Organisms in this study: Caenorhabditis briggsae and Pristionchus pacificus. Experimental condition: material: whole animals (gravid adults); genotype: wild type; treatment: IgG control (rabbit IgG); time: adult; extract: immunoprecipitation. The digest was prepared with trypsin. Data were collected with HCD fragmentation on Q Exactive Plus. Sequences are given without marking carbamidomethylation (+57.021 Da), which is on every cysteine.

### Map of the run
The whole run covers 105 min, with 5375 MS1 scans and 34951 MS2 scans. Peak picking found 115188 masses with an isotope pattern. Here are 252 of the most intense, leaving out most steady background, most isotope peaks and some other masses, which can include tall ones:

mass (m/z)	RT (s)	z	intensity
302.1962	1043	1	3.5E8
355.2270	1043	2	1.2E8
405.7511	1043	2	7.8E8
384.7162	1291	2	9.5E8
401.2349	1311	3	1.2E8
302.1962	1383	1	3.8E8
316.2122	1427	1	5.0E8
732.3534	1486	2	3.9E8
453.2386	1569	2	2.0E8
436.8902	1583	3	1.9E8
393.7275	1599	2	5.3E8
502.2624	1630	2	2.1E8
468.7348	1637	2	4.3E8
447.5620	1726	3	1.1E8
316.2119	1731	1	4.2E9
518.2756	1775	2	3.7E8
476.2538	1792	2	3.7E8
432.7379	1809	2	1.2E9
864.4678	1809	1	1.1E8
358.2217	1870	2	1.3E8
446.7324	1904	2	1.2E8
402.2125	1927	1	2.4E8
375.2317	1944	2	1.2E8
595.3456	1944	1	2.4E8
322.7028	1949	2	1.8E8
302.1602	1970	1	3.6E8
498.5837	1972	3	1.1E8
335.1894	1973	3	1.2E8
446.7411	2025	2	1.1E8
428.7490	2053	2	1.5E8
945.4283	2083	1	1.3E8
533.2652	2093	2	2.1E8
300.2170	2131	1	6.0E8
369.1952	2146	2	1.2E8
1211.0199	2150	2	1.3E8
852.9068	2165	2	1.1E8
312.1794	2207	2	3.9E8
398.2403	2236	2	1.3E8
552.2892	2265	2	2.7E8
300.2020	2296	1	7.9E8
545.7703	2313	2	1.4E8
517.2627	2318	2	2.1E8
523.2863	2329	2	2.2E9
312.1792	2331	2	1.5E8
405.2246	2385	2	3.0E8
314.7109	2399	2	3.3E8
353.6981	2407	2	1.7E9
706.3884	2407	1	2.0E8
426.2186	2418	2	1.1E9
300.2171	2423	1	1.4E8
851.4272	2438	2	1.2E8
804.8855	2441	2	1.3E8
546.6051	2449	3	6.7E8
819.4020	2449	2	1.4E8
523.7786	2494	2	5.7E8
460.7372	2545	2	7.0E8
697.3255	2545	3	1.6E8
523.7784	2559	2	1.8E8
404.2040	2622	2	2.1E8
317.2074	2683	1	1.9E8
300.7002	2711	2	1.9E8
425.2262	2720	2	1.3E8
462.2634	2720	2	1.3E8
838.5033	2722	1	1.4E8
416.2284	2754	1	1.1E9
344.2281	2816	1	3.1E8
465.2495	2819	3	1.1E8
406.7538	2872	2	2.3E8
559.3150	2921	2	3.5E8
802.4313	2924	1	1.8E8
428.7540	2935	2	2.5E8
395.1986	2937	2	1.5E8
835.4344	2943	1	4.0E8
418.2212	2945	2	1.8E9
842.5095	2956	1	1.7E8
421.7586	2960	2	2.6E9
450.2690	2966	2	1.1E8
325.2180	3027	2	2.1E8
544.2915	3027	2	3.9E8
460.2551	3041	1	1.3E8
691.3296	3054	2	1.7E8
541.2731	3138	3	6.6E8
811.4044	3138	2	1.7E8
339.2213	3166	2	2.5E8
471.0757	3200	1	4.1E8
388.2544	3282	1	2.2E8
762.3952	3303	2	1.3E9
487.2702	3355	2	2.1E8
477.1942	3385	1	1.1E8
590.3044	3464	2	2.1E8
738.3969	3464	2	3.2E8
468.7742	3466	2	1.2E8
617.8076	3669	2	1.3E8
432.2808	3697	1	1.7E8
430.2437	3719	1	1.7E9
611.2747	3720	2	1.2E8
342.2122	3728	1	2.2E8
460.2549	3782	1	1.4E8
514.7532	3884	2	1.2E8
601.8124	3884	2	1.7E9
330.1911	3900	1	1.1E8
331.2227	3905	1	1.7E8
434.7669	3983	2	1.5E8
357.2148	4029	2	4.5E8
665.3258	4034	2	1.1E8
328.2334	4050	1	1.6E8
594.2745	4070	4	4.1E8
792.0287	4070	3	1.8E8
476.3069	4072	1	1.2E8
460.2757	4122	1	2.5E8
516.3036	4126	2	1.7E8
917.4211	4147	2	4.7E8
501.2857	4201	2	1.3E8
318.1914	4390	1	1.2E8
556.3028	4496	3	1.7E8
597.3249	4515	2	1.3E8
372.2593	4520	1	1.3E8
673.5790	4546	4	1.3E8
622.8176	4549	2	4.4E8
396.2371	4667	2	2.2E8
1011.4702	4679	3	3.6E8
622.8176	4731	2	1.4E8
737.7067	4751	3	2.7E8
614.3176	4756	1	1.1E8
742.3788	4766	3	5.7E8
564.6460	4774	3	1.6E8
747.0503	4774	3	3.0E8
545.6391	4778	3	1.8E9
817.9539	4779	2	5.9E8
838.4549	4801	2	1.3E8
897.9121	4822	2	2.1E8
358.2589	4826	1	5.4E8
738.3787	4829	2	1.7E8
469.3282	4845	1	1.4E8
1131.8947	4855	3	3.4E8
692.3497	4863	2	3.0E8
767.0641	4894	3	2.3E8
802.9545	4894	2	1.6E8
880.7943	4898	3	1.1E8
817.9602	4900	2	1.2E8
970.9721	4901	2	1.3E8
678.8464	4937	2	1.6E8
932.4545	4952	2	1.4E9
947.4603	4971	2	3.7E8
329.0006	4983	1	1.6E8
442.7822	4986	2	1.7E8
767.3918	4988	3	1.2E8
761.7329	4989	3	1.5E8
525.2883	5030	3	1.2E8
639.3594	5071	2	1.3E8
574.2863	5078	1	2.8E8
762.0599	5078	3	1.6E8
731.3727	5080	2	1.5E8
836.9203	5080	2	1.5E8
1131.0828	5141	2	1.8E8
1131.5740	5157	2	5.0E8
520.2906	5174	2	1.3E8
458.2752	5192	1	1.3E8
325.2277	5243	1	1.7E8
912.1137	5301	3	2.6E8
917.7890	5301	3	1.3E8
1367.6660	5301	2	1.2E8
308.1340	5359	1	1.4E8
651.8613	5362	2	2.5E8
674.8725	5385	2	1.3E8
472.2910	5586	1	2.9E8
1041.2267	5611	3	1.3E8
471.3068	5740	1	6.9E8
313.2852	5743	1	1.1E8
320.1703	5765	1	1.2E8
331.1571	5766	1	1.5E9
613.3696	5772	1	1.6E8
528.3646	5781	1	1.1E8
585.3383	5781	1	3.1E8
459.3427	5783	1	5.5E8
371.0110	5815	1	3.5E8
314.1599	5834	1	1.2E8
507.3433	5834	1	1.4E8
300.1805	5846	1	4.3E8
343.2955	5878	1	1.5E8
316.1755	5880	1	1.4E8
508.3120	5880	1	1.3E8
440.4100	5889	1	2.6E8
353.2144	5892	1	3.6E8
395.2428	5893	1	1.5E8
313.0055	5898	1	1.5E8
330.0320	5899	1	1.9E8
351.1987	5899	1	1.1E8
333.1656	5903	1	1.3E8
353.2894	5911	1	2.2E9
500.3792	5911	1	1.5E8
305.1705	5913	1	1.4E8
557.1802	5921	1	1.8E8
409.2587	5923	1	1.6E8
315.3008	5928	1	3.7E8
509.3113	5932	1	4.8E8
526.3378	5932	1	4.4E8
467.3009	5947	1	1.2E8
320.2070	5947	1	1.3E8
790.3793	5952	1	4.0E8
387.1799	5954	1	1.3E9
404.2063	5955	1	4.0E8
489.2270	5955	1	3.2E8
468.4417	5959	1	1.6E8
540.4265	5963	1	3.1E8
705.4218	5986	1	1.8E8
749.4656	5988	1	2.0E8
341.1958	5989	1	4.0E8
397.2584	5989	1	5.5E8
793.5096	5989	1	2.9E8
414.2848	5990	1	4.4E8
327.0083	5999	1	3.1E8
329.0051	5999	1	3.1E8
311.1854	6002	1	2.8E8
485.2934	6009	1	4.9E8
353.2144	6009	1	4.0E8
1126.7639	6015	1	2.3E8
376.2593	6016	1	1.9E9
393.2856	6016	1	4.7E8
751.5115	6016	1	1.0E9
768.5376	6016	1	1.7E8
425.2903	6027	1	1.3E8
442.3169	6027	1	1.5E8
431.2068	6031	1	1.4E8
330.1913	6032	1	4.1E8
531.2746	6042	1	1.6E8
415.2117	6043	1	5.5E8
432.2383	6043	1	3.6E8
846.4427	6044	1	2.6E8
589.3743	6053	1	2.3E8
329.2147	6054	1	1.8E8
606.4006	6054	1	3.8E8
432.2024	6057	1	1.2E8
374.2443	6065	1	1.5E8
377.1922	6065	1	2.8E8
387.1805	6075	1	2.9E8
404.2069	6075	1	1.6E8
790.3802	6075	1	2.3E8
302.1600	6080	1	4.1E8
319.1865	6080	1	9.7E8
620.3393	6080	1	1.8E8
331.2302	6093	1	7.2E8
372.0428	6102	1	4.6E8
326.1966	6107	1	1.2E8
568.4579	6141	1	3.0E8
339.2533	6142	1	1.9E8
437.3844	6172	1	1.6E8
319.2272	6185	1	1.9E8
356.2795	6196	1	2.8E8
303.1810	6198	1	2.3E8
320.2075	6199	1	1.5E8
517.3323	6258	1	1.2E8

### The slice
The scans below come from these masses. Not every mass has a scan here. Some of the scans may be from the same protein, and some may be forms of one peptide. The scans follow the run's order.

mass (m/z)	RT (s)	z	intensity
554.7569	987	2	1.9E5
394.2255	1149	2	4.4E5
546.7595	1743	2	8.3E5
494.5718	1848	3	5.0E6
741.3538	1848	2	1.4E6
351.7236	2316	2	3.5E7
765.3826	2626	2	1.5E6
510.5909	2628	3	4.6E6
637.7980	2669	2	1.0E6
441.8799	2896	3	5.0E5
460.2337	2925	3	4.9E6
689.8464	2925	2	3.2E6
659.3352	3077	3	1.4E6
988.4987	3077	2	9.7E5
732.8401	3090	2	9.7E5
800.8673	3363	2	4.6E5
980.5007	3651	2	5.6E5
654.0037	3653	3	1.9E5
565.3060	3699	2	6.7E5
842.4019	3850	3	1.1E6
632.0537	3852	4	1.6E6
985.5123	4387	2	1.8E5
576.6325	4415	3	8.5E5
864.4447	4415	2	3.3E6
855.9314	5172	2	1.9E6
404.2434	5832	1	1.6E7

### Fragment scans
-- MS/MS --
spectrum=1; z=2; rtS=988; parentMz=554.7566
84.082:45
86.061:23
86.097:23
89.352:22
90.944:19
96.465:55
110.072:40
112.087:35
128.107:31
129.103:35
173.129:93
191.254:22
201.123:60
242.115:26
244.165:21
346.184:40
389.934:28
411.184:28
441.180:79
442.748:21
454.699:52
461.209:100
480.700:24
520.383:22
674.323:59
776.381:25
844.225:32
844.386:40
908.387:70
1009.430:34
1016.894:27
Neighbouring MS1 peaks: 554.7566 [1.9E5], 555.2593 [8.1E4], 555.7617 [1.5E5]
First choice: VTSM[+15.9949]NVDGNR
Probability: 0.99
Labelled peaks:
- 112.087: Imm-R-NH3
- 173.129: a2
- 201.123: b2
- 346.184: y3
- 411.184: y7²⁺
- 454.699: y8²⁺
- 461.209: y4
- 674.323: y6
- 844.386: y8-CH4SO
- 908.387: y8
- 1009.430: y9

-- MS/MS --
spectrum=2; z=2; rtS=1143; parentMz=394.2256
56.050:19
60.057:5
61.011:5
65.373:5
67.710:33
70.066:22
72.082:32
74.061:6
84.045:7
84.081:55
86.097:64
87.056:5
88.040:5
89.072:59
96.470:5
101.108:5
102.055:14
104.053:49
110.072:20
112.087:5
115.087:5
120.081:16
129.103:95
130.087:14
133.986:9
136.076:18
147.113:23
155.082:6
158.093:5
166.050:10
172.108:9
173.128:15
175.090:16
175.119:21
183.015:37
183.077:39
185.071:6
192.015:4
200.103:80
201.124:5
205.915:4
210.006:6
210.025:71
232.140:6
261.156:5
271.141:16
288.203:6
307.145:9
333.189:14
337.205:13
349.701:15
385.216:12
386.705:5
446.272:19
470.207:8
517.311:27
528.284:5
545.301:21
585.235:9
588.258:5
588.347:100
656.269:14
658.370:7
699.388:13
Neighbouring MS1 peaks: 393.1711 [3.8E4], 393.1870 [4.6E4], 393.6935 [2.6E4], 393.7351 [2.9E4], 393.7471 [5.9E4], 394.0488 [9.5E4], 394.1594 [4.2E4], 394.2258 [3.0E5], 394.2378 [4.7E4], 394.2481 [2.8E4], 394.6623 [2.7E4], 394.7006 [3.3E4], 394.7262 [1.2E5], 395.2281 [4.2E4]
First choice: AQAALTGR
Probability: 0.99
Labelled peaks:
- 74.061: Imm-T
- 84.045: Imm-Q-NH3
- 86.097: Imm-L/I
- 112.087: Imm-R-NH3
- 158.093: y1-NH3
- 172.108: a2
- 175.119: y1
- 183.077: b2-NH3
- 200.103: b2
- 232.140: y2
- 271.141: b3
- 333.189: y3
- 349.701: y7-H2O²⁺
- 385.216: precursor-H2O²⁺
- 446.272: y4
- 517.311: y5
- 588.347: y6

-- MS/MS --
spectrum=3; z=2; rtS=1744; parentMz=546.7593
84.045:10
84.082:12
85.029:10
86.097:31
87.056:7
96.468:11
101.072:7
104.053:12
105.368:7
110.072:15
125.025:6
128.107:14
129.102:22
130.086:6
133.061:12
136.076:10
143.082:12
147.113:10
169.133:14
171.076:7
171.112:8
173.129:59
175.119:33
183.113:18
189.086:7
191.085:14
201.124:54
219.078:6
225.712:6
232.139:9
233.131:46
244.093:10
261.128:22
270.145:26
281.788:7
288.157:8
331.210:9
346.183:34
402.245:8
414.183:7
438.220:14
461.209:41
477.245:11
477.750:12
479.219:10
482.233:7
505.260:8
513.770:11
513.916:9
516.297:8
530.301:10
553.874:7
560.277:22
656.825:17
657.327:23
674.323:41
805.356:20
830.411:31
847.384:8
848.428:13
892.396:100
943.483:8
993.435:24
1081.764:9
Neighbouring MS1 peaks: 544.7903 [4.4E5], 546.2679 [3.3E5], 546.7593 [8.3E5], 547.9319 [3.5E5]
Against scan 1, this peptide measures about 15.99 Da lighter. Shared peaks include that scan's b2, y3, y4 and y6. Shifted by that mass: that scan's y8 to 892.396, y9 to 993.435.
First choice: VTSMNVDGNR
Probability: 0.99
Labelled peaks:
- 87.056: Imm-N
- 104.053: Imm-M
- 171.076: internal TS-H2O
- 173.129: a2
- 175.119: y1
- 183.113: b2-H2O
- 189.086: internal TS
- 191.085: internal SM-CO
- 201.124: b2
- 219.078: internal SM
- 270.145: b3-H2O
- 288.157: b3
- 346.183: y3
- 461.209: y4
- 560.277: y5
- 674.323: y6
- 805.356: y7
- 892.396: y8
- 993.435: y9

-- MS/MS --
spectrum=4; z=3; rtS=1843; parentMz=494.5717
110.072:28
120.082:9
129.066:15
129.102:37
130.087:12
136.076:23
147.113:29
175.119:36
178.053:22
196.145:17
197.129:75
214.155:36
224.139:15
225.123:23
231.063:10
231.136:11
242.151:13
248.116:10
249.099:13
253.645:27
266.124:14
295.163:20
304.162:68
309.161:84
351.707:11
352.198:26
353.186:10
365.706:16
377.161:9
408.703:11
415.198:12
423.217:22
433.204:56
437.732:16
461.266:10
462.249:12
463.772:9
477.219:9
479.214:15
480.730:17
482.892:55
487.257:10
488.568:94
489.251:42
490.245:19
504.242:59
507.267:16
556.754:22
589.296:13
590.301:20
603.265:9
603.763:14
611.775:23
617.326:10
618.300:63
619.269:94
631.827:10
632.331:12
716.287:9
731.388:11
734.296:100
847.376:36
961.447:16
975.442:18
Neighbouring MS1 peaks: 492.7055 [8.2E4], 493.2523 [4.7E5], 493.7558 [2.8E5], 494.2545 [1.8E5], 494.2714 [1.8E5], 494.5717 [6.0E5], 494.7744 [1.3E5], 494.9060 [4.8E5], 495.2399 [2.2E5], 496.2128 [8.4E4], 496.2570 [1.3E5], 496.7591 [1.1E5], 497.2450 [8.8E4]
First choice: QIQHQLDDAEER
Probability: 0.99
Labelled peaks:
- 110.072: Imm-H
- 175.119: y1
- 214.155: a2
- 224.139: b2-H2O
- 225.123: b2-NH3
- 231.063: internal DD
- 242.151: b2
- 266.124: internal QH
- 304.162: y2
- 309.161: b5-H2O²⁺
- 352.198: b3-H2O
- 353.186: b3-NH3
- 365.706: b6-H2O²⁺
- 415.198: y3-H2O
- 423.217: b7-H2O²⁺
- 433.204: y3
- 479.214: y8-H2O²⁺
- 480.730: b8-H2O²⁺
- 488.568: precursor-H2O³⁺
- 490.245: b4-NH3
- 504.242: y4
- 507.267: b4
- 556.754: y9²⁺
- 611.775: y10-H2O²⁺
- 618.300: b5-NH3
- 619.269: y5
- 716.287: y6-H2O
- 731.388: b6-NH3
- 734.296: y6
- 847.376: y7
- 961.447: b8-NH3
- 975.442: y8

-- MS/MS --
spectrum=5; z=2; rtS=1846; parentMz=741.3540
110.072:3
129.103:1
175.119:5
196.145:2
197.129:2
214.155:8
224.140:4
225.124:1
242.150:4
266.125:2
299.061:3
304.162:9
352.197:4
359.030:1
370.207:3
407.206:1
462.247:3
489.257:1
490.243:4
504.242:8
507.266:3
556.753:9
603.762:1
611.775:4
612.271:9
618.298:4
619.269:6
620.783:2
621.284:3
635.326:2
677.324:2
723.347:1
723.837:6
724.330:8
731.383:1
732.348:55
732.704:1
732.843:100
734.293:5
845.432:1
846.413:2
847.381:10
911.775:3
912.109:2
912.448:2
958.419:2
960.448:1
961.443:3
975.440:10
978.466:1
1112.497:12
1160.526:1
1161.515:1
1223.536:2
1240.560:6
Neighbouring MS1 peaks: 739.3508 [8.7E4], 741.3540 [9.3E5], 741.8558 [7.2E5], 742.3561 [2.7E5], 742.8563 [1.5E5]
The same neutral mass as scan 4, in a different charge state and at about the same time. Recurring here: that scan's y1, y2, y4, y5, y6, y7, y8 and y9²⁺.
First choice: QIQHQLDDAEER
Probability: 0.99
Labelled peaks:
- 110.072: Imm-H
- 175.119: y1
- 214.155: a2
- 224.140: b2-H2O
- 225.124: b2-NH3
- 242.150: b2
- 266.125: internal QH
- 304.162: y2
- 352.197: b3-H2O
- 370.207: b3
- 489.257: b4-H2O
- 490.243: b4-NH3
- 504.242: y4
- 507.266: b4
- 556.753: y9²⁺
- 611.775: y10-H2O²⁺
- 612.271: y10-NH3²⁺
- 618.298: b5-NH3
- 619.269: y5
- 620.783: y10²⁺
- 621.284: y10²⁺ isotope
- 635.326: b5
- 677.324: y11²⁺
- 731.383: b6-NH3
- 732.348: precursor-H2O²⁺
- 732.843: precursor-NH3²⁺
- 734.293: y6
- 845.432: b7-H2O
- 846.413: b7-NH3
- 847.381: y7
- 958.419: y8-NH3
- 960.448: b8-H2O
- 961.443: b8-NH3
- 975.440: y8
- 978.466: b8
- 1112.497: y9
- 1160.526: b10-H2O
- 1161.515: b10-NH3
- 1223.536: y10-NH3
- 1240.560: y10

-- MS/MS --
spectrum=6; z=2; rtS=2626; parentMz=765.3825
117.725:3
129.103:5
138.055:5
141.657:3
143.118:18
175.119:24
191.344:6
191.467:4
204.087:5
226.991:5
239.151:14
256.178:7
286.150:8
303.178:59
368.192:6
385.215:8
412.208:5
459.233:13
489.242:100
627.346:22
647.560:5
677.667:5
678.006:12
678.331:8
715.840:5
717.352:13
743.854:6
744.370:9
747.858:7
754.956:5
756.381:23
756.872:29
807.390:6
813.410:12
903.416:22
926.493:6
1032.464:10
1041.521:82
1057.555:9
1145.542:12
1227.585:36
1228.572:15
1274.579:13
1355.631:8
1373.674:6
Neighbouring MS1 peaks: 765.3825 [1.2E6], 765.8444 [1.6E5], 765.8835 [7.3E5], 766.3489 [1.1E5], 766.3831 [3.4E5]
First choice: VRELEGELDGEQR
Probability: 0.99
Labelled peaks:
- 175.119: y1
- 239.151: b2-NH3
- 256.178: b2
- 286.150: y2-NH3
- 303.178: y2
- 368.192: b3-NH3
- 385.215: b3
- 489.242: y4
- 627.346: b5
- 678.331: b12²⁺
- 717.352: y6
- 756.381: precursor-H2O²⁺
- 756.872: precursor-NH3²⁺
- 813.410: b7
- 903.416: y8
- 926.493: b8
- 1032.464: y9
- 1041.521: b9
- 1145.542: y10
- 1227.585: b11
- 1274.579: y11
- 1355.631: b12

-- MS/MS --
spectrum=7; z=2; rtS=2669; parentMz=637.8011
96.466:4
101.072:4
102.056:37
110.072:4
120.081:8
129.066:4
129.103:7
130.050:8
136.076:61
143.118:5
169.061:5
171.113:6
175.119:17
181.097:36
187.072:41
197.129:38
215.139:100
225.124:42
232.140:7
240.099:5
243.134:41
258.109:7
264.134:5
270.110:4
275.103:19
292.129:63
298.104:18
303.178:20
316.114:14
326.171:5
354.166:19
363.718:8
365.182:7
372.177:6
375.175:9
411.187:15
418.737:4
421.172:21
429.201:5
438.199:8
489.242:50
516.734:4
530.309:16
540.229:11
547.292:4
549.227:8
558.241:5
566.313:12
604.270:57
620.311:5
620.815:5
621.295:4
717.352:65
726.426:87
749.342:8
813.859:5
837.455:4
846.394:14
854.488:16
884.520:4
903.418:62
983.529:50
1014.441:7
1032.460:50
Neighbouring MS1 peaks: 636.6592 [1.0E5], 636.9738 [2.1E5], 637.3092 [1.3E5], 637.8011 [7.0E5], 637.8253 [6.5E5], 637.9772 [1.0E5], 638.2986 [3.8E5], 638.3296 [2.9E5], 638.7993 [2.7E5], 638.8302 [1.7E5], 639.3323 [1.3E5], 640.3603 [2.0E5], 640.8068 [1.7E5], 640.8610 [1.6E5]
Relative to scan 6, the neutral mass is about 255.16 Da lighter. Recurring here: scan 6's y1, y2, y4, y6, y8 and y9. Shifted by that mass: that scan's b5 to 372.177 (b3 here), b7 to 558.241 (b5 here).
First choice: ELEGELDGEQR
Probability: 0.90
Labelled peaks:
- 101.072: Imm-Q
- 102.056: a1
- 169.061: internal EG-H2O
- 175.119: y1
- 187.072: internal EG
- 215.139: a2
- 225.124: b2-H2O
- 240.099: internal EQ-H2O
- 243.134: b2
- 258.109: internal EQ
- 298.104: internal EGE-H2O
- 303.178: y2
- 316.114: internal EGE
- 354.166: b3-H2O
- 372.177: b3
- 411.187: b4-H2O
- 429.201: b4
- 489.242: y4
- 516.734: y9²⁺
- 540.229: b5-H2O
- 558.241: b5
- 604.270: y5
- 717.352: y6
- 846.394: y7
- 903.418: y8
- 1014.441: y9-H2O
- 1032.460: y9

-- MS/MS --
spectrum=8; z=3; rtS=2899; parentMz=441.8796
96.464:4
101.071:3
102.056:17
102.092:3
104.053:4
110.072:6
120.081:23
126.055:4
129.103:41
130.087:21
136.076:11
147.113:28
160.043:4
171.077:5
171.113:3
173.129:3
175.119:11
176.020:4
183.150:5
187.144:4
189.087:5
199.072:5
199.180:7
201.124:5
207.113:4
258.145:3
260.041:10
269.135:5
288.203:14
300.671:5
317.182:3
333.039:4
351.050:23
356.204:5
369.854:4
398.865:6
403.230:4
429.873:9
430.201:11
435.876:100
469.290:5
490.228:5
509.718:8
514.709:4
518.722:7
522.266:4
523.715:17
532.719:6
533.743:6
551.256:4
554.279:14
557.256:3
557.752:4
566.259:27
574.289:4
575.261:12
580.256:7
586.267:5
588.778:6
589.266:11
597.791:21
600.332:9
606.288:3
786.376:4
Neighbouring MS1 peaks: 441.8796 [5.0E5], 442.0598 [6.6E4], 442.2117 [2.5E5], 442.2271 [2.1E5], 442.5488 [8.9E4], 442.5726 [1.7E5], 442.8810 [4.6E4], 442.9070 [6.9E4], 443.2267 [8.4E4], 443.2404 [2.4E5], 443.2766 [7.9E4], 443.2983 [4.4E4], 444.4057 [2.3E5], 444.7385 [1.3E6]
First choice: no confident match

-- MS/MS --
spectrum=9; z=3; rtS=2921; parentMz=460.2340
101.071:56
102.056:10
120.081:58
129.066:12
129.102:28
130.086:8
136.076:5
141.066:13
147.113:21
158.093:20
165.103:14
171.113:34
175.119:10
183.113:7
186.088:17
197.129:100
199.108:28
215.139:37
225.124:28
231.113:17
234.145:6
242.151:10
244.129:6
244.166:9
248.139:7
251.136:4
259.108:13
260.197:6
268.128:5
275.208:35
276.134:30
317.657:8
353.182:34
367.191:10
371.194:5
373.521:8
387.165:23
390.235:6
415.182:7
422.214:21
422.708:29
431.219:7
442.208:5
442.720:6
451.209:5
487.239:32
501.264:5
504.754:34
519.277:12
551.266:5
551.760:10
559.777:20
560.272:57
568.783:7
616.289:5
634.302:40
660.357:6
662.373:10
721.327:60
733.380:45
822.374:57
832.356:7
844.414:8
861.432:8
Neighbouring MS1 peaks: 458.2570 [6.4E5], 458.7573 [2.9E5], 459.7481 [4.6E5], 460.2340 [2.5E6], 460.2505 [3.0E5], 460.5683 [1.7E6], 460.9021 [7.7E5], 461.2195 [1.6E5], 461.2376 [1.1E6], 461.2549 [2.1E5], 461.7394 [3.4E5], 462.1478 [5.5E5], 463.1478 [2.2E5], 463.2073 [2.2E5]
First choice: ELQFQVDEDKK
Probability: 0.99
Labelled peaks:
- 101.071: Imm-Q
- 102.056: a1
- 120.081: Imm-F
- 129.102: y1-H2O
- 130.086: y1-NH3
- 147.113: y1
- 215.139: a2
- 225.124: b2-H2O
- 242.151: internal LQ
- 244.129: internal DK
- 248.139: internal QF-CO
- 251.136: y4-H2O²⁺
- 275.208: y2
- 276.134: internal QF
- 317.657: y5²⁺
- 353.182: b3-H2O
- 367.191: y6²⁺
- 371.194: b3
- 390.235: y3
- 422.214: y7-H2O²⁺
- 422.708: y7-NH3²⁺
- 431.219: y7²⁺
- 501.264: y4-H2O
- 504.754: y8²⁺
- 519.277: y4
- 559.777: y9-H2O²⁺
- 560.272: y9-NH3²⁺
- 568.783: y9²⁺
- 616.289: y5-H2O
- 634.302: y5
- 733.380: y6
- 861.432: y7

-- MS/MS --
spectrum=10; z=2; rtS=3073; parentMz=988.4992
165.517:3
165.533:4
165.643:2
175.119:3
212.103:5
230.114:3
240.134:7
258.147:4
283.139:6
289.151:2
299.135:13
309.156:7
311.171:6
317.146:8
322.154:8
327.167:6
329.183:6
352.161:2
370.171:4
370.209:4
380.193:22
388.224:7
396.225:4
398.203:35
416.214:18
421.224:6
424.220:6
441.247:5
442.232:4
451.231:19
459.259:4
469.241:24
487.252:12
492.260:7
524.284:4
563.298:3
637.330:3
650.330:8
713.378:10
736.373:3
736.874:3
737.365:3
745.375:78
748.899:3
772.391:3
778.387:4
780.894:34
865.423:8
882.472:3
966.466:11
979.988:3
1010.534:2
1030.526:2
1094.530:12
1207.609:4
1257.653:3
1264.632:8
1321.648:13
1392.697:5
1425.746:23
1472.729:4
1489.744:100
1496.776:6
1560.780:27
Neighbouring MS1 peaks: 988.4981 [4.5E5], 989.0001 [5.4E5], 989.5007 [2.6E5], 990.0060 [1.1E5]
First choice: ASASVAPAGGLQTSQSAAVM[+15.9949]R
Probability: 0.99
Labelled peaks:
- 175.119: y1
- 212.103: b3-H2O
- 230.114: b3
- 240.134: internal APA
- 258.147: internal ASV
- 283.139: internal PAGG
- 289.151: a4
- 299.135: b4-H2O
- 317.146: b4
- 322.154: y2
- 329.183: internal ASVA
- 396.225: internal PAGGL
- 398.203: b5-H2O
- 416.214: b5
- 421.224: y3
- 459.259: a6
- 469.241: b6-H2O
- 487.252: b6
- 492.260: y4
- 524.284: internal PAGGLQ
- 563.298: y5
- 637.330: b8-H2O
- 650.330: y6
- 713.378: y15-CH4SO²⁺
- 736.373: y15-H2O²⁺
- 736.874: y15-H2O²⁺ isotope
- 745.375: y15²⁺
- 748.899: y16-CH4SO²⁺
- 778.387: y7
- 780.894: y16²⁺
- 865.423: y8
- 882.472: b11
- 966.466: y9
- 979.988: precursor-NH3²⁺
- 1010.534: b12
- 1030.526: y10-CH4SO
- 1094.530: y10
- 1207.609: y11
- 1257.653: y13-CH4SO
- 1264.632: y12
- 1321.648: y13
- 1392.697: y14
- 1425.746: y15-CH4SO
- 1472.729: y15-NH3
- 1489.744: y15
- 1496.776: y16-CH4SO
- 1560.780: y16

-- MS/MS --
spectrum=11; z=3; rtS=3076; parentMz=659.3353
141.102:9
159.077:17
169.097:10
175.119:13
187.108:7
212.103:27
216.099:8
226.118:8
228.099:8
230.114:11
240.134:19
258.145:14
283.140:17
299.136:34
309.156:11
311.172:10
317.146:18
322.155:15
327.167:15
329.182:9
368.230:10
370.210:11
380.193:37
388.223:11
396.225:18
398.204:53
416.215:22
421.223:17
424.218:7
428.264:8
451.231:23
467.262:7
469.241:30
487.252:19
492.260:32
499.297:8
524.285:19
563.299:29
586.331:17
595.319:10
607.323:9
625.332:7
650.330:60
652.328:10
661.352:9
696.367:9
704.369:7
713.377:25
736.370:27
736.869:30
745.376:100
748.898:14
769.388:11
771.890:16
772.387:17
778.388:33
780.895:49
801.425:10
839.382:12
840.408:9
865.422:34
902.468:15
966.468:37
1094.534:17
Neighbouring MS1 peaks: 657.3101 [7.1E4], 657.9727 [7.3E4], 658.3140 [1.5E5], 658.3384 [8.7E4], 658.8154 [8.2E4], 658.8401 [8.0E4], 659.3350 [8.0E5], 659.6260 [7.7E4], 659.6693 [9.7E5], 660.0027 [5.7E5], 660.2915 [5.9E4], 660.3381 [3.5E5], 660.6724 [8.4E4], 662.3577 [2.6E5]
The same neutral mass as scan 10, in a different charge state and at about the same time. Recurring here: that scan's y5, y6, y7, y8, y9, y10, y15²⁺ and y16²⁺.
First choice: ASASVAPAGGLQTSQSAAVM[+15.9949]R
Probability: 0.99
Labelled peaks:
- 141.102: internal AP-CO
- 159.077: b2
- 169.097: internal AP
- 175.119: y1
- 187.108: internal SV
- 212.103: b3-H2O
- 216.099: internal SQ
- 226.118: internal PAG
- 230.114: b3
- 240.134: internal APA
- 258.145: internal ASV
- 283.140: internal PAGG
- 299.136: b4-H2O
- 317.146: b4
- 322.155: y2
- 329.182: internal ASVA
- 396.225: internal PAGGL
- 398.204: b5-H2O
- 416.215: b5
- 421.223: y3
- 428.264: y4-CH4SO
- 469.241: b6-H2O
- 487.252: b6
- 492.260: y4
- 499.297: y5-CH4SO
- 524.285: internal PAGGLQ
- 563.299: y5
- 586.331: y6-CH4SO
- 650.330: y6
- 652.328: y13-H2O²⁺
- 713.377: y15-CH4SO²⁺
- 736.370: y15-H2O²⁺
- 736.869: y15-NH3²⁺
- 745.376: y15²⁺
- 748.898: y16-CH4SO²⁺
- 769.388: b10
- 771.890: y16-H2O²⁺
- 772.387: y16-NH3²⁺
- 778.388: y7
- 780.895: y16²⁺
- 801.425: y8-CH4SO
- 865.422: y8
- 902.468: y9-CH4SO
- 966.468: y9
- 1094.534: y10

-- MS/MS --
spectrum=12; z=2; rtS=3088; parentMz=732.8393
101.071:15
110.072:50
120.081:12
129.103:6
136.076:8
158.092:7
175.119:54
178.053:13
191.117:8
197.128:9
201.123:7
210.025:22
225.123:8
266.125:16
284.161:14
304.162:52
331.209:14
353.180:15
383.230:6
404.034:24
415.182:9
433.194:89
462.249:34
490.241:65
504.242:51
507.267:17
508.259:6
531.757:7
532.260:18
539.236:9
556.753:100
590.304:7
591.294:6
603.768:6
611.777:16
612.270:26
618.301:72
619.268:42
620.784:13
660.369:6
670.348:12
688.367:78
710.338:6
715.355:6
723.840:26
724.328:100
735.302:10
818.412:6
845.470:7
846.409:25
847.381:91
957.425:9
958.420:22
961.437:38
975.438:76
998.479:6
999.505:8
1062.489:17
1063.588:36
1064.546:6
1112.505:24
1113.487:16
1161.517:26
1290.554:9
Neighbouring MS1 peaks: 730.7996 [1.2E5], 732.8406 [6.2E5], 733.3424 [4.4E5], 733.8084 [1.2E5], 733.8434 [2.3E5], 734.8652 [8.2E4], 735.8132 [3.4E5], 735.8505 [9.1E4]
Relative to scan 4, this peptide measures about 17.03 Da lighter. The peaks in common include scan 4's y1, y2, y4, y5, y7, y8 and y9²⁺. Shifted by that mass: scan 4's b2 to 225.123, b4 to 490.241.
First choice: [-17.0265]-QIQHQLDDAEER
Probability: 0.99
Labelled peaks:
- 101.071: Imm-Q
- 110.072: Imm-H
- 158.092: y1-NH3
- 175.119: y1
- 197.128: a2
- 225.123: b2
- 266.125: internal QH
- 304.162: y2
- 353.180: b3
- 415.182: internal LDDA
- 462.249: a4
- 490.241: b4
- 504.242: y4
- 507.267: internal IQHQ
- 556.753: y9²⁺
- 590.304: a5
- 611.777: y10-H2O²⁺
- 612.270: y10-NH3²⁺
- 618.301: b5
- 619.268: y5
- 620.784: y10²⁺
- 723.840: precursor-H2O²⁺
- 724.328: precursor-NH3²⁺
- 818.412: a7
- 846.409: b7
- 847.381: y7
- 957.425: y8-H2O
- 958.420: y8-NH3
- 961.437: b8
- 975.438: y8
- 1112.505: y9
- 1161.517: b10
- 1290.554: b11

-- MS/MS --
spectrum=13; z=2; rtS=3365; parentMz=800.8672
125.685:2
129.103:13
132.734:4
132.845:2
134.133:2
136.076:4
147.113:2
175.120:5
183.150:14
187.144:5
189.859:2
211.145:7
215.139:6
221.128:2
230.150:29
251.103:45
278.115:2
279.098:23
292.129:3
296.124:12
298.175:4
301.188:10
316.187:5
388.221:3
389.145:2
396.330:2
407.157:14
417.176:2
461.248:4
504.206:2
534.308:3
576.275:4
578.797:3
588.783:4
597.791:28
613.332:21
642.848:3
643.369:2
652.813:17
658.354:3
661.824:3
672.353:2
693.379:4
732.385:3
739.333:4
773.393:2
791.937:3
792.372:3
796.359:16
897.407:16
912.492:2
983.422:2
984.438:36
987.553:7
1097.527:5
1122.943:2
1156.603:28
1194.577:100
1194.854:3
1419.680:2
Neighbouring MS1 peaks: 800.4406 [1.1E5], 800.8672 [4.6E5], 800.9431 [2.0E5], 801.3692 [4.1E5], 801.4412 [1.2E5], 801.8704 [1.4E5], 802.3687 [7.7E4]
First choice: DYQPISTGYDTNAR
Probability: 0.99
Labelled peaks:
- 136.076: Imm-Y
- 175.120: y1
- 183.150: internal PI-CO
- 211.145: internal PI
- 251.103: a2
- 279.098: b2
- 292.129: internal YQ
- 298.175: internal PIS
- 389.145: b3-H2O
- 407.157: b3
- 461.248: y4
- 504.206: b4
- 576.275: y5
- 588.783: y11-H2O²⁺
- 597.791: y11²⁺
- 652.813: y12-H2O²⁺
- 661.824: y12²⁺
- 739.333: y6
- 796.359: y7
- 897.407: y8
- 984.438: y9
- 1097.527: y10
- 1194.577: y11

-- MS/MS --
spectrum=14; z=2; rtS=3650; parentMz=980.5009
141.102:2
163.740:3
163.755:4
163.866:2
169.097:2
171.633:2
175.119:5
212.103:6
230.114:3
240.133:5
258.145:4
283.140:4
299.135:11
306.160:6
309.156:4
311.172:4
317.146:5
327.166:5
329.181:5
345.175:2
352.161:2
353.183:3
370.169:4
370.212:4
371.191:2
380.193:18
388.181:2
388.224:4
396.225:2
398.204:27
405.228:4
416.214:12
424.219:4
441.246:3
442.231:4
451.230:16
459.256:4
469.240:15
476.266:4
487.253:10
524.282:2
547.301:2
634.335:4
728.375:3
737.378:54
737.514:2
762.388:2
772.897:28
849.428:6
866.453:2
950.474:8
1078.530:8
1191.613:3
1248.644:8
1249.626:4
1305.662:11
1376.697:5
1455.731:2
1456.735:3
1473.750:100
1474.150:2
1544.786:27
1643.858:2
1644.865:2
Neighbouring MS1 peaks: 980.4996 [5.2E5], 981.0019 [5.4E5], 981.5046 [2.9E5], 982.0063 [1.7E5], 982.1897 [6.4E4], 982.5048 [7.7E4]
Compared with scan 10, the neutral mass is about 16.00 Da lighter. Recurring here: scan 10's b3, b4, b5, b6 and y1. Shifted by that mass: that scan's y2 to 306.160, y3 to 405.228, y4 to 476.266, y5 to 547.301, y6 to 634.335.
First choice: ASASVAPAGGLQTSQSAAVMR
Probability: 0.99
Labelled peaks:
- 141.102: internal AP-CO
- 169.097: internal AP
- 175.119: y1
- 212.103: b3-H2O
- 230.114: b3
- 240.133: internal APA
- 258.145: internal ASV
- 283.140: internal PAGG
- 299.135: b4-H2O
- 306.160: y2
- 317.146: b4
- 329.181: internal ASVA
- 345.175: internal SASV
- 396.225: internal PAGGL
- 398.204: b5-H2O
- 405.228: y3
- 416.214: b5
- 459.256: a6
- 469.240: b6-H2O
- 476.266: y4
- 487.253: b6
- 524.282: internal PAGGLQ
- 547.301: y5
- 634.335: y6
- 728.375: y15-H2O²⁺
- 737.378: y15²⁺
- 762.388: y7
- 772.897: y16²⁺
- 849.428: y8
- 950.474: y9
- 1078.530: y10
- 1191.613: y11
- 1248.644: y12
- 1305.662: y13
- 1376.697: y14
- 1455.731: y15-H2O
- 1456.735: y15-NH3
- 1473.750: y15
- 1544.786: y16
- 1643.858: y17
- 1644.865: y17 isotope

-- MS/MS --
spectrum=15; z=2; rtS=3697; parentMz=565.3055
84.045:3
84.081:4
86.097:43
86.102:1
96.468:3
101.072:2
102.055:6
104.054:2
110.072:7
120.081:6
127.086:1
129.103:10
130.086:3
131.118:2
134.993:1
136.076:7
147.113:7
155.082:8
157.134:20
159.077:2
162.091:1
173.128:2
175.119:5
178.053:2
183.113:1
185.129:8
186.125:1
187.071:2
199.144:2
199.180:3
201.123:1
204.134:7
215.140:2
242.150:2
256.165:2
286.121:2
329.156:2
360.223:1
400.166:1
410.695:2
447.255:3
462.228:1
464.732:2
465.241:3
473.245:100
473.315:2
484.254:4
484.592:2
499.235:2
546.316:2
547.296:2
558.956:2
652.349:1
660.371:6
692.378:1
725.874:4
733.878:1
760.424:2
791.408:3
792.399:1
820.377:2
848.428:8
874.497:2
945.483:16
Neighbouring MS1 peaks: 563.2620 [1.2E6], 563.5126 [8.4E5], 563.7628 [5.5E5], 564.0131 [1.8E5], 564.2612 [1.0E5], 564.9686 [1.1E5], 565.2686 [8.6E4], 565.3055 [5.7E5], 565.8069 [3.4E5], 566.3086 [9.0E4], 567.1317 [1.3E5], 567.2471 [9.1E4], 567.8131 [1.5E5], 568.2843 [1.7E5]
First choice: ALPGMNVSGVGK
Probability: 0.99
Labelled peaks:
- 84.081: Imm-K-NH3
- 86.097: Imm-L/I
- 104.054: Imm-M
- 127.086: internal PG-CO
- 129.103: y1-H2O
- 130.086: y1-NH3
- 147.113: y1
- 155.082: internal PG
- 157.134: a2
- 185.129: b2
- 186.125: y2-H2O
- 204.134: y2
- 286.121: internal PGM
- 360.223: y4
- 400.166: internal PGMN
- 447.255: y5
- 464.732: y10-NH3²⁺
- 473.245: y10²⁺
- 499.235: internal PGMNV
- 660.371: y7
- 791.408: y8
- 848.428: y9
- 945.483: y10

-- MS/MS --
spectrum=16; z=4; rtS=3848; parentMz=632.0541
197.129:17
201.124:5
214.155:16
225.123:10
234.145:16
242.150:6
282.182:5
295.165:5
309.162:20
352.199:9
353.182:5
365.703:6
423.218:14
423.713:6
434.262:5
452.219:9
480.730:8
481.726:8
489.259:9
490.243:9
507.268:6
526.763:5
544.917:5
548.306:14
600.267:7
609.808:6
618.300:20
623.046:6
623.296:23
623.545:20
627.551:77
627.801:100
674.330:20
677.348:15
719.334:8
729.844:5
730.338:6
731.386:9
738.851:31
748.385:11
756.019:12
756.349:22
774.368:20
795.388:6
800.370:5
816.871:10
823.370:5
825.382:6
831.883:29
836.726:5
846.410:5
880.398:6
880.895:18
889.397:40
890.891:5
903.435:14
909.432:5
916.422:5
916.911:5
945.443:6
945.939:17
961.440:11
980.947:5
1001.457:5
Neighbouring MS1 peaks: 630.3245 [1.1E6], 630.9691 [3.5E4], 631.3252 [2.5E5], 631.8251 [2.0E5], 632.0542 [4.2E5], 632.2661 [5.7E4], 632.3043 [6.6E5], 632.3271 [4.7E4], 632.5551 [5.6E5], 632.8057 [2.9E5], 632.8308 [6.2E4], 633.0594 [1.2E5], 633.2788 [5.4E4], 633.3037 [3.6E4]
First choice: QIQHQLDDAEERADQAENSLSK
Probability: 0.99
Labelled peaks:
- 201.124: internal SL
- 214.155: a2
- 225.123: b2-NH3
- 234.145: y2
- 242.150: b2
- 309.162: b5-H2O²⁺
- 352.199: b3-H2O
- 353.182: b3-NH3
- 365.703: b6-H2O²⁺
- 423.218: b7-H2O²⁺
- 423.713: b7-NH3²⁺
- 434.262: y4
- 480.730: b8-H2O²⁺
- 489.259: b4-H2O
- 490.243: b4-NH3
- 507.268: b4
- 548.306: y5
- 609.808: y11²⁺
- 618.300: b5-NH3
- 627.551: precursor-H2O⁴⁺
- 627.801: precursor-NH3⁴⁺
- 674.330: y12²⁺
- 677.348: y6
- 719.334: y19³⁺
- 729.844: y13-H2O²⁺
- 730.338: y13-NH3²⁺
- 731.386: b6-NH3
- 738.851: y13²⁺
- 748.385: y7
- 774.368: y14²⁺
- 816.871: b14-NH3²⁺
- 823.370: y15-NH3²⁺
- 825.382: b14²⁺
- 831.883: y15²⁺
- 846.410: b7-NH3
- 880.398: b15-H2O²⁺
- 880.895: b15-NH3²⁺
- 916.422: b16-NH3²⁺
- 945.939: y17²⁺
- 961.440: b8-NH3
- 1001.457: y18-NH3²⁺

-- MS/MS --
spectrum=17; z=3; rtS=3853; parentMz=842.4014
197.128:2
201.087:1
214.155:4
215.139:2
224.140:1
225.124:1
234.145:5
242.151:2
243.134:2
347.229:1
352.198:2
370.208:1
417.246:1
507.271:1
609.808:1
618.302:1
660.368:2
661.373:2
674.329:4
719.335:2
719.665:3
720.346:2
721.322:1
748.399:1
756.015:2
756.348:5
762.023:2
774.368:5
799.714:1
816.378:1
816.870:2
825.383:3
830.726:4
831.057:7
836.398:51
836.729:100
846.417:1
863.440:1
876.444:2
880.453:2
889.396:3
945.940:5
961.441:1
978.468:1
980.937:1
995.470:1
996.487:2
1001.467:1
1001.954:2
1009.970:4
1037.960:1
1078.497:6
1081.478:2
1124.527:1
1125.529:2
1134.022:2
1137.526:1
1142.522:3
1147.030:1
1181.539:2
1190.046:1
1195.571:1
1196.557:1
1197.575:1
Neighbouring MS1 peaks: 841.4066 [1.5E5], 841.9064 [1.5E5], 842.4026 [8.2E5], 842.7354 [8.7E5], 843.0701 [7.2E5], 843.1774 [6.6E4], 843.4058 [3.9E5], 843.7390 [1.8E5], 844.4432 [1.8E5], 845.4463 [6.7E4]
The same neutral mass as scan 16, in a different charge state and at about the same time. Recurring here: scan 16's b4, b14²⁺, y2, y11²⁺, y12²⁺, y14²⁺, y17²⁺ and y19³⁺.
First choice: QIQHQLDDAEERADQAENSLSK
Probability: 0.99
Labelled peaks:
- 201.087: internal AE
- 214.155: a2
- 224.140: b2-H2O
- 225.124: b2-NH3
- 234.145: y2
- 242.151: b2
- 347.229: y3
- 352.198: b3-H2O
- 370.208: b3
- 507.271: b4
- 609.808: y11²⁺
- 618.302: b5-NH3
- 674.329: y12²⁺
- 719.335: y19³⁺
- 719.665: y19³⁺ isotope
- 762.023: y20³⁺
- 774.368: y14²⁺
- 799.714: y21³⁺
- 816.378: b14-H2O²⁺
- 816.870: b14-NH3²⁺
- 825.383: b14²⁺
- 836.398: precursor-H2O³⁺
- 836.729: precursor-NH3³⁺
- 846.417: b7-NH3
- 863.440: b7
- 876.444: y8
- 945.940: y17²⁺
- 961.441: b8-NH3
- 978.468: b8
- 980.937: b17-NH3²⁺
- 1009.970: y18²⁺
- 1037.960: b18-NH3²⁺
- 1078.497: y19²⁺
- 1081.478: b19-NH3²⁺
- 1134.022: y20-NH3²⁺
- 1137.526: b20-H2O²⁺
- 1142.522: y20²⁺
- 1181.539: b21-NH3²⁺
- 1190.046: b21²⁺

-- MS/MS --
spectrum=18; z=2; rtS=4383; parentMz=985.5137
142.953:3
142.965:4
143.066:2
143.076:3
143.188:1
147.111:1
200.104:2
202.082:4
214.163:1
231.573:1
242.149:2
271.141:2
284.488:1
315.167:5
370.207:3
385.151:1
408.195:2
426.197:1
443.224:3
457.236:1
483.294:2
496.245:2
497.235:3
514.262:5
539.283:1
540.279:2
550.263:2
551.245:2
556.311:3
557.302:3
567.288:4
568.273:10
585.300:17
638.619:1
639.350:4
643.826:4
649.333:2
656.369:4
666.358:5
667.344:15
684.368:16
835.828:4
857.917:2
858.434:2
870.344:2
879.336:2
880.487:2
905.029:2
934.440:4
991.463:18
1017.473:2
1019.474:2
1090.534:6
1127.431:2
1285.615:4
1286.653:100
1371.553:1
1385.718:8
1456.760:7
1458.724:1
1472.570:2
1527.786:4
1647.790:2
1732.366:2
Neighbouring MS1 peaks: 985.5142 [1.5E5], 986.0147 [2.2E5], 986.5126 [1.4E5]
First choice: SNIQAAVPVVGPSVTCQSR
Probability: 0.99
Labelled peaks:
- 200.104: internal QA
- 202.082: b2
- 242.149: internal IQ
- 271.141: internal QAA
- 315.167: b3
- 370.207: internal QAAV
- 426.197: b4-NH3
- 443.224: b4
- 497.235: b5-NH3
- 514.262: b5
- 557.302: a6
- 567.288: b6-H2O
- 568.273: b6-NH3
- 585.300: b6
- 643.826: y12²⁺
- 656.369: a7
- 666.358: b7-H2O
- 667.344: b7-NH3
- 684.368: b7
- 880.487: b9
- 934.440: y8
- 991.463: y9
- 1090.534: y10
- 1286.653: y12
- 1385.718: y13
- 1456.760: y14
- 1527.786: y15

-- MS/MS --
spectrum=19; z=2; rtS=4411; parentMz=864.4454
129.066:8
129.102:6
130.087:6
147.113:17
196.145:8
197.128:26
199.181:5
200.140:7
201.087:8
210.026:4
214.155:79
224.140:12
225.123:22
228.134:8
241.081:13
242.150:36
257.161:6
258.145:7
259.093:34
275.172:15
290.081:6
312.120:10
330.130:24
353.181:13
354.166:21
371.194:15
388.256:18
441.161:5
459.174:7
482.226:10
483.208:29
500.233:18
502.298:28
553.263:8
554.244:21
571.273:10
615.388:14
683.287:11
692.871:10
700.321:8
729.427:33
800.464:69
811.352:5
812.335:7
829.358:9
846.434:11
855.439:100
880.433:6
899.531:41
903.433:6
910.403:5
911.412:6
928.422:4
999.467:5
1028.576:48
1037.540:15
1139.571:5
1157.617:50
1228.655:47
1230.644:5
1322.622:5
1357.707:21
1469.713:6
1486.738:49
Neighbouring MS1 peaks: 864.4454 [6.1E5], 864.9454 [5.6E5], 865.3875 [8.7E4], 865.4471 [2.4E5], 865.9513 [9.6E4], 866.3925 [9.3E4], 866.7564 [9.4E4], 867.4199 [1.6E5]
First choice: QIEEAEEVANLNLQK
Probability: 0.99
Labelled peaks:
- 129.102: y1-H2O
- 130.087: y1-NH3
- 147.113: y1
- 200.140: internal NL-CO
- 201.087: internal EA
- 214.155: a2
- 224.140: b2-H2O
- 225.123: b2-NH3
- 228.134: internal NL
- 241.081: internal EE-H2O
- 242.150: b2
- 257.161: y2-H2O
- 258.145: y2-NH3
- 259.093: internal EE
- 275.172: y2
- 312.120: internal EEA-H2O
- 330.130: internal EEA
- 353.181: b3-H2O
- 354.166: b3-NH3
- 371.194: b3
- 388.256: y3
- 459.174: internal EEAE
- 482.226: b4-H2O
- 483.208: b4-NH3
- 500.233: b4
- 502.298: y4
- 553.263: b5-H2O
- 554.244: b5-NH3
- 571.273: b5
- 615.388: y5
- 683.287: b6-NH3
- 700.321: b6
- 729.427: y6
- 800.464: y7
- 811.352: b7-H2O
- 812.335: b7-NH3
- 829.358: b7
- 855.439: precursor-H2O²⁺
- 899.531: y8
- 928.422: b8
- 999.467: b9
- 1028.576: y9
- 1157.617: y10
- 1228.655: y11
- 1322.622: b12-H2O
- 1357.707: y12
- 1469.713: y13-NH3
- 1486.738: y13

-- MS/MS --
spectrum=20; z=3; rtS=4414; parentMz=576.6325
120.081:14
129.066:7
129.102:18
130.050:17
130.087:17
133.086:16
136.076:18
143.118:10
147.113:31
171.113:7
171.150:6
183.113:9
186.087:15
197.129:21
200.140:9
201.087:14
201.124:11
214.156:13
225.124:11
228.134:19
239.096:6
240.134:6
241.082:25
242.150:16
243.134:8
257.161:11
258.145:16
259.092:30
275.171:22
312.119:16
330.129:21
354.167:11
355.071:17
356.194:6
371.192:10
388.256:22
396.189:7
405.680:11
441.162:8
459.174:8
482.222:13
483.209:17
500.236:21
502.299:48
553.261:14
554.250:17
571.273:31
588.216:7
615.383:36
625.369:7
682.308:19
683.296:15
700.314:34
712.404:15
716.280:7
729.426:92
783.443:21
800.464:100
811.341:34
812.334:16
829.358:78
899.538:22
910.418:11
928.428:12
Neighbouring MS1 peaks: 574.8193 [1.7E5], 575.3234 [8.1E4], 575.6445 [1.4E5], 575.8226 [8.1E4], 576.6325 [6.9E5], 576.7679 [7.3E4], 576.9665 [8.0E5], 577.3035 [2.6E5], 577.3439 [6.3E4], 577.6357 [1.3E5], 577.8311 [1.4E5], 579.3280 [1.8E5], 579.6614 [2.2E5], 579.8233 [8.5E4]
The same neutral mass as scan 19, in a different charge state and at about the same time. Shared peaks include scan 19's y1, y2, y3, y4, y5, y6, y7 and y8.
First choice: QIEEAEEVANLNLQK
Probability: 0.99
Labelled peaks:
- 129.102: y1-H2O
- 130.087: y1-NH3
- 143.118: internal VA-CO
- 147.113: y1
- 171.113: internal VA
- 186.087: internal AN
- 200.140: internal NL-CO
- 201.087: internal EA
- 214.156: a2
- 225.124: b2-NH3
- 228.134: internal NL
- 241.082: internal EE-H2O
- 242.150: b2
- 243.134: internal IE
- 257.161: y2-H2O
- 258.145: y2-NH3
- 259.092: internal EE
- 275.171: y2
- 312.119: internal EEA-H2O
- 330.129: internal EEA
- 354.167: b3-NH3
- 356.194: internal NLQ
- 371.192: b3
- 388.256: y3
- 459.174: internal EEAE
- 482.222: b4-H2O
- 483.209: b4-NH3
- 500.236: b4
- 502.299: y4
- 553.261: b5-H2O
- 554.250: b5-NH3
- 571.273: b5
- 615.383: y5
- 682.308: b6-H2O
- 700.314: b6
- 712.404: y6-NH3
- 729.426: y6
- 783.443: y7-NH3
- 800.464: y7
- 811.341: b7-H2O
- 812.334: b7-NH3
- 829.358: b7
- 899.538: y8
- 910.418: b8-H2O
- 928.428: b8

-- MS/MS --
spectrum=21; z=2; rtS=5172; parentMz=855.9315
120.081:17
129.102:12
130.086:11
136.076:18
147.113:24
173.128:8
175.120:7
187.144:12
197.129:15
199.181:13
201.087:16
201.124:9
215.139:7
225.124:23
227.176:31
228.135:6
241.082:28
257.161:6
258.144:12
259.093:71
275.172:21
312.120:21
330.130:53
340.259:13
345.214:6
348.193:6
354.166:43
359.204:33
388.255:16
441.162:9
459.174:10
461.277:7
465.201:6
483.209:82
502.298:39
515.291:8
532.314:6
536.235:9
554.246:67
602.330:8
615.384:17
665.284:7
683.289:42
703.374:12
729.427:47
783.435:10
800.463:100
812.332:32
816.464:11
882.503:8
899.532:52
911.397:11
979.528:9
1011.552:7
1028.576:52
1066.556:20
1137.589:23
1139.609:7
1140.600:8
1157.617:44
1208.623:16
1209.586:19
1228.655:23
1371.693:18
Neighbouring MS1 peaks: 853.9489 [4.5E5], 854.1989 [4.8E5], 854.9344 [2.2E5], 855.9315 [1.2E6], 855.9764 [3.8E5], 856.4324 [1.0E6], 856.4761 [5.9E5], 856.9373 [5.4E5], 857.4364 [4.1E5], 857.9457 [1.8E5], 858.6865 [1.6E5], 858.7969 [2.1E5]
Relative to scan 20, this peptide measures about 17.03 Da lighter. Shared peaks include scan 20's y1, y2, y3, y4, y5, y6, y7 and y8. Moved by the same mass: scan 20's b2 to 225.124, b3 to 354.166, b4 to 483.209, b5 to 554.246, b6 to 683.289.
First choice: [-17.0265]-QIEEAEEVANLNLQK
Probability: 0.99
Labelled peaks:
- 129.102: y1-H2O
- 130.086: y1-NH3
- 147.113: y1
- 197.129: a2
- 201.087: internal EA
- 225.124: b2
- 228.135: internal NL
- 241.082: internal EE-H2O
- 257.161: y2-H2O
- 258.144: y2-NH3
- 259.093: internal EE
- 275.172: y2
- 312.120: internal EEA-H2O
- 330.130: internal EEA
- 354.166: b3
- 388.255: y3
- 459.174: internal EEAE
- 465.201: b4-H2O
- 483.209: b4
- 502.298: y4
- 536.235: b5-H2O
- 554.246: b5
- 615.384: y5
- 665.284: b6-H2O
- 683.289: b6
- 729.427: y6
- 783.435: y7-NH3
- 800.463: y7
- 812.332: b7
- 882.503: y8-NH3
- 899.532: y8
- 911.397: b8
- 1011.552: y9-NH3
- 1028.576: y9
- 1139.609: y10-H2O
- 1140.600: y10-NH3
- 1157.617: y10
- 1228.655: y11

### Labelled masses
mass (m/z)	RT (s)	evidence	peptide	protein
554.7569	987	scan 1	VTSM[+15.9949]NVDGNR	small monomeric GTPase (A0A2A6CQR2)
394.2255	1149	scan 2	AQAALTGR	small monomeric GTPase (A0A2A6CQR2)
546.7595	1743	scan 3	VTSMNVDGNR	small monomeric GTPase (A0A2A6CQR2)
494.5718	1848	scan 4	QIQHQLDDAEER	Unc-54 (A0A2A6B7G8)
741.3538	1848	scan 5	QIQHQLDDAEER	Unc-54 (A0A2A6B7G8)
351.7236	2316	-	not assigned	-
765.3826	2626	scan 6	VRELEGELDGEQR	Unc-54 (A0A2A6B7G8)
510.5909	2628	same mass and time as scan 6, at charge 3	VRELEGELDGEQR	Unc-54 (A0A2A6B7G8)
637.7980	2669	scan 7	ELEGELDGEQR	Unc-54 (A0A2A6B7G8)
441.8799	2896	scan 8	not assigned	-
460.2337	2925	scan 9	ELQFQVDEDKK	Unc-54 (A0A2A6B7G8)
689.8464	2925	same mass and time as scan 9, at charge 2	ELQFQVDEDKK	Unc-54 (A0A2A6B7G8)
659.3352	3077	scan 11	ASASVAPAGGLQTSQSAAVM[+15.9949]R	Unc-54 (A0A2A6B7G8)
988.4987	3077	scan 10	ASASVAPAGGLQTSQSAAVM[+15.9949]R	Unc-54 (A0A2A6B7G8)
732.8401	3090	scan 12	[-17.0265]-QIQHQLDDAEER	Unc-54 (A0A2A6B7G8)
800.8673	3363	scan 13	DYQPISTGYDTNAR	small monomeric GTPase (A0A2A6CQR2)
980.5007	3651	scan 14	ASASVAPAGGLQTSQSAAVMR	Unc-54 (A0A2A6B7G8)
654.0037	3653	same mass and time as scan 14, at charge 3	ASASVAPAGGLQTSQSAAVMR	Unc-54 (A0A2A6B7G8)
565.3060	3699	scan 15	ALPGMNVSGVGK	small monomeric GTPase (A0A2A6CQR2)
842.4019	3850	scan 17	QIQHQLDDAEERADQAENSLSK	Unc-54 (A0A2A6B7G8)
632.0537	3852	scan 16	QIQHQLDDAEERADQAENSLSK	Unc-54 (A0A2A6B7G8)
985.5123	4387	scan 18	SNIQAAVPVVGPSVTCQSR	small monomeric GTPase (A0A2A6CQR2)
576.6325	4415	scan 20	QIEEAEEVANLNLQK	Unc-54 (A0A2A6B7G8)
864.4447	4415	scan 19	QIEEAEEVANLNLQK	Unc-54 (A0A2A6B7G8)
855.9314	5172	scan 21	[-17.0265]-QIEEAEEVANLNLQK	Unc-54 (A0A2A6B7G8)
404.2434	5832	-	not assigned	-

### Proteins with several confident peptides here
- Scans 1, 2, 3, 13, 15 and 18: 5 peptides of small monomeric GTPase (WBGene00114928, A0A2A6CQR2, Pristionchus pacificus). These scans cover residues 53-62, 302-320, 402-415, 590-601 and 615-622 of its 644 residues.
- Scans 4, 5, 6, 7, 9, 10, 11, 12, 14, 16, 17, 19, 20 and 21: 7 peptides of Unc-54 (WBGene00117763, A0A2A6B7G8, Pristionchus pacificus). These scans cover residues 1838-1850, 1868-1878, 1900-1914, 1917-1938 and 1945-1965 of its 1973 residues.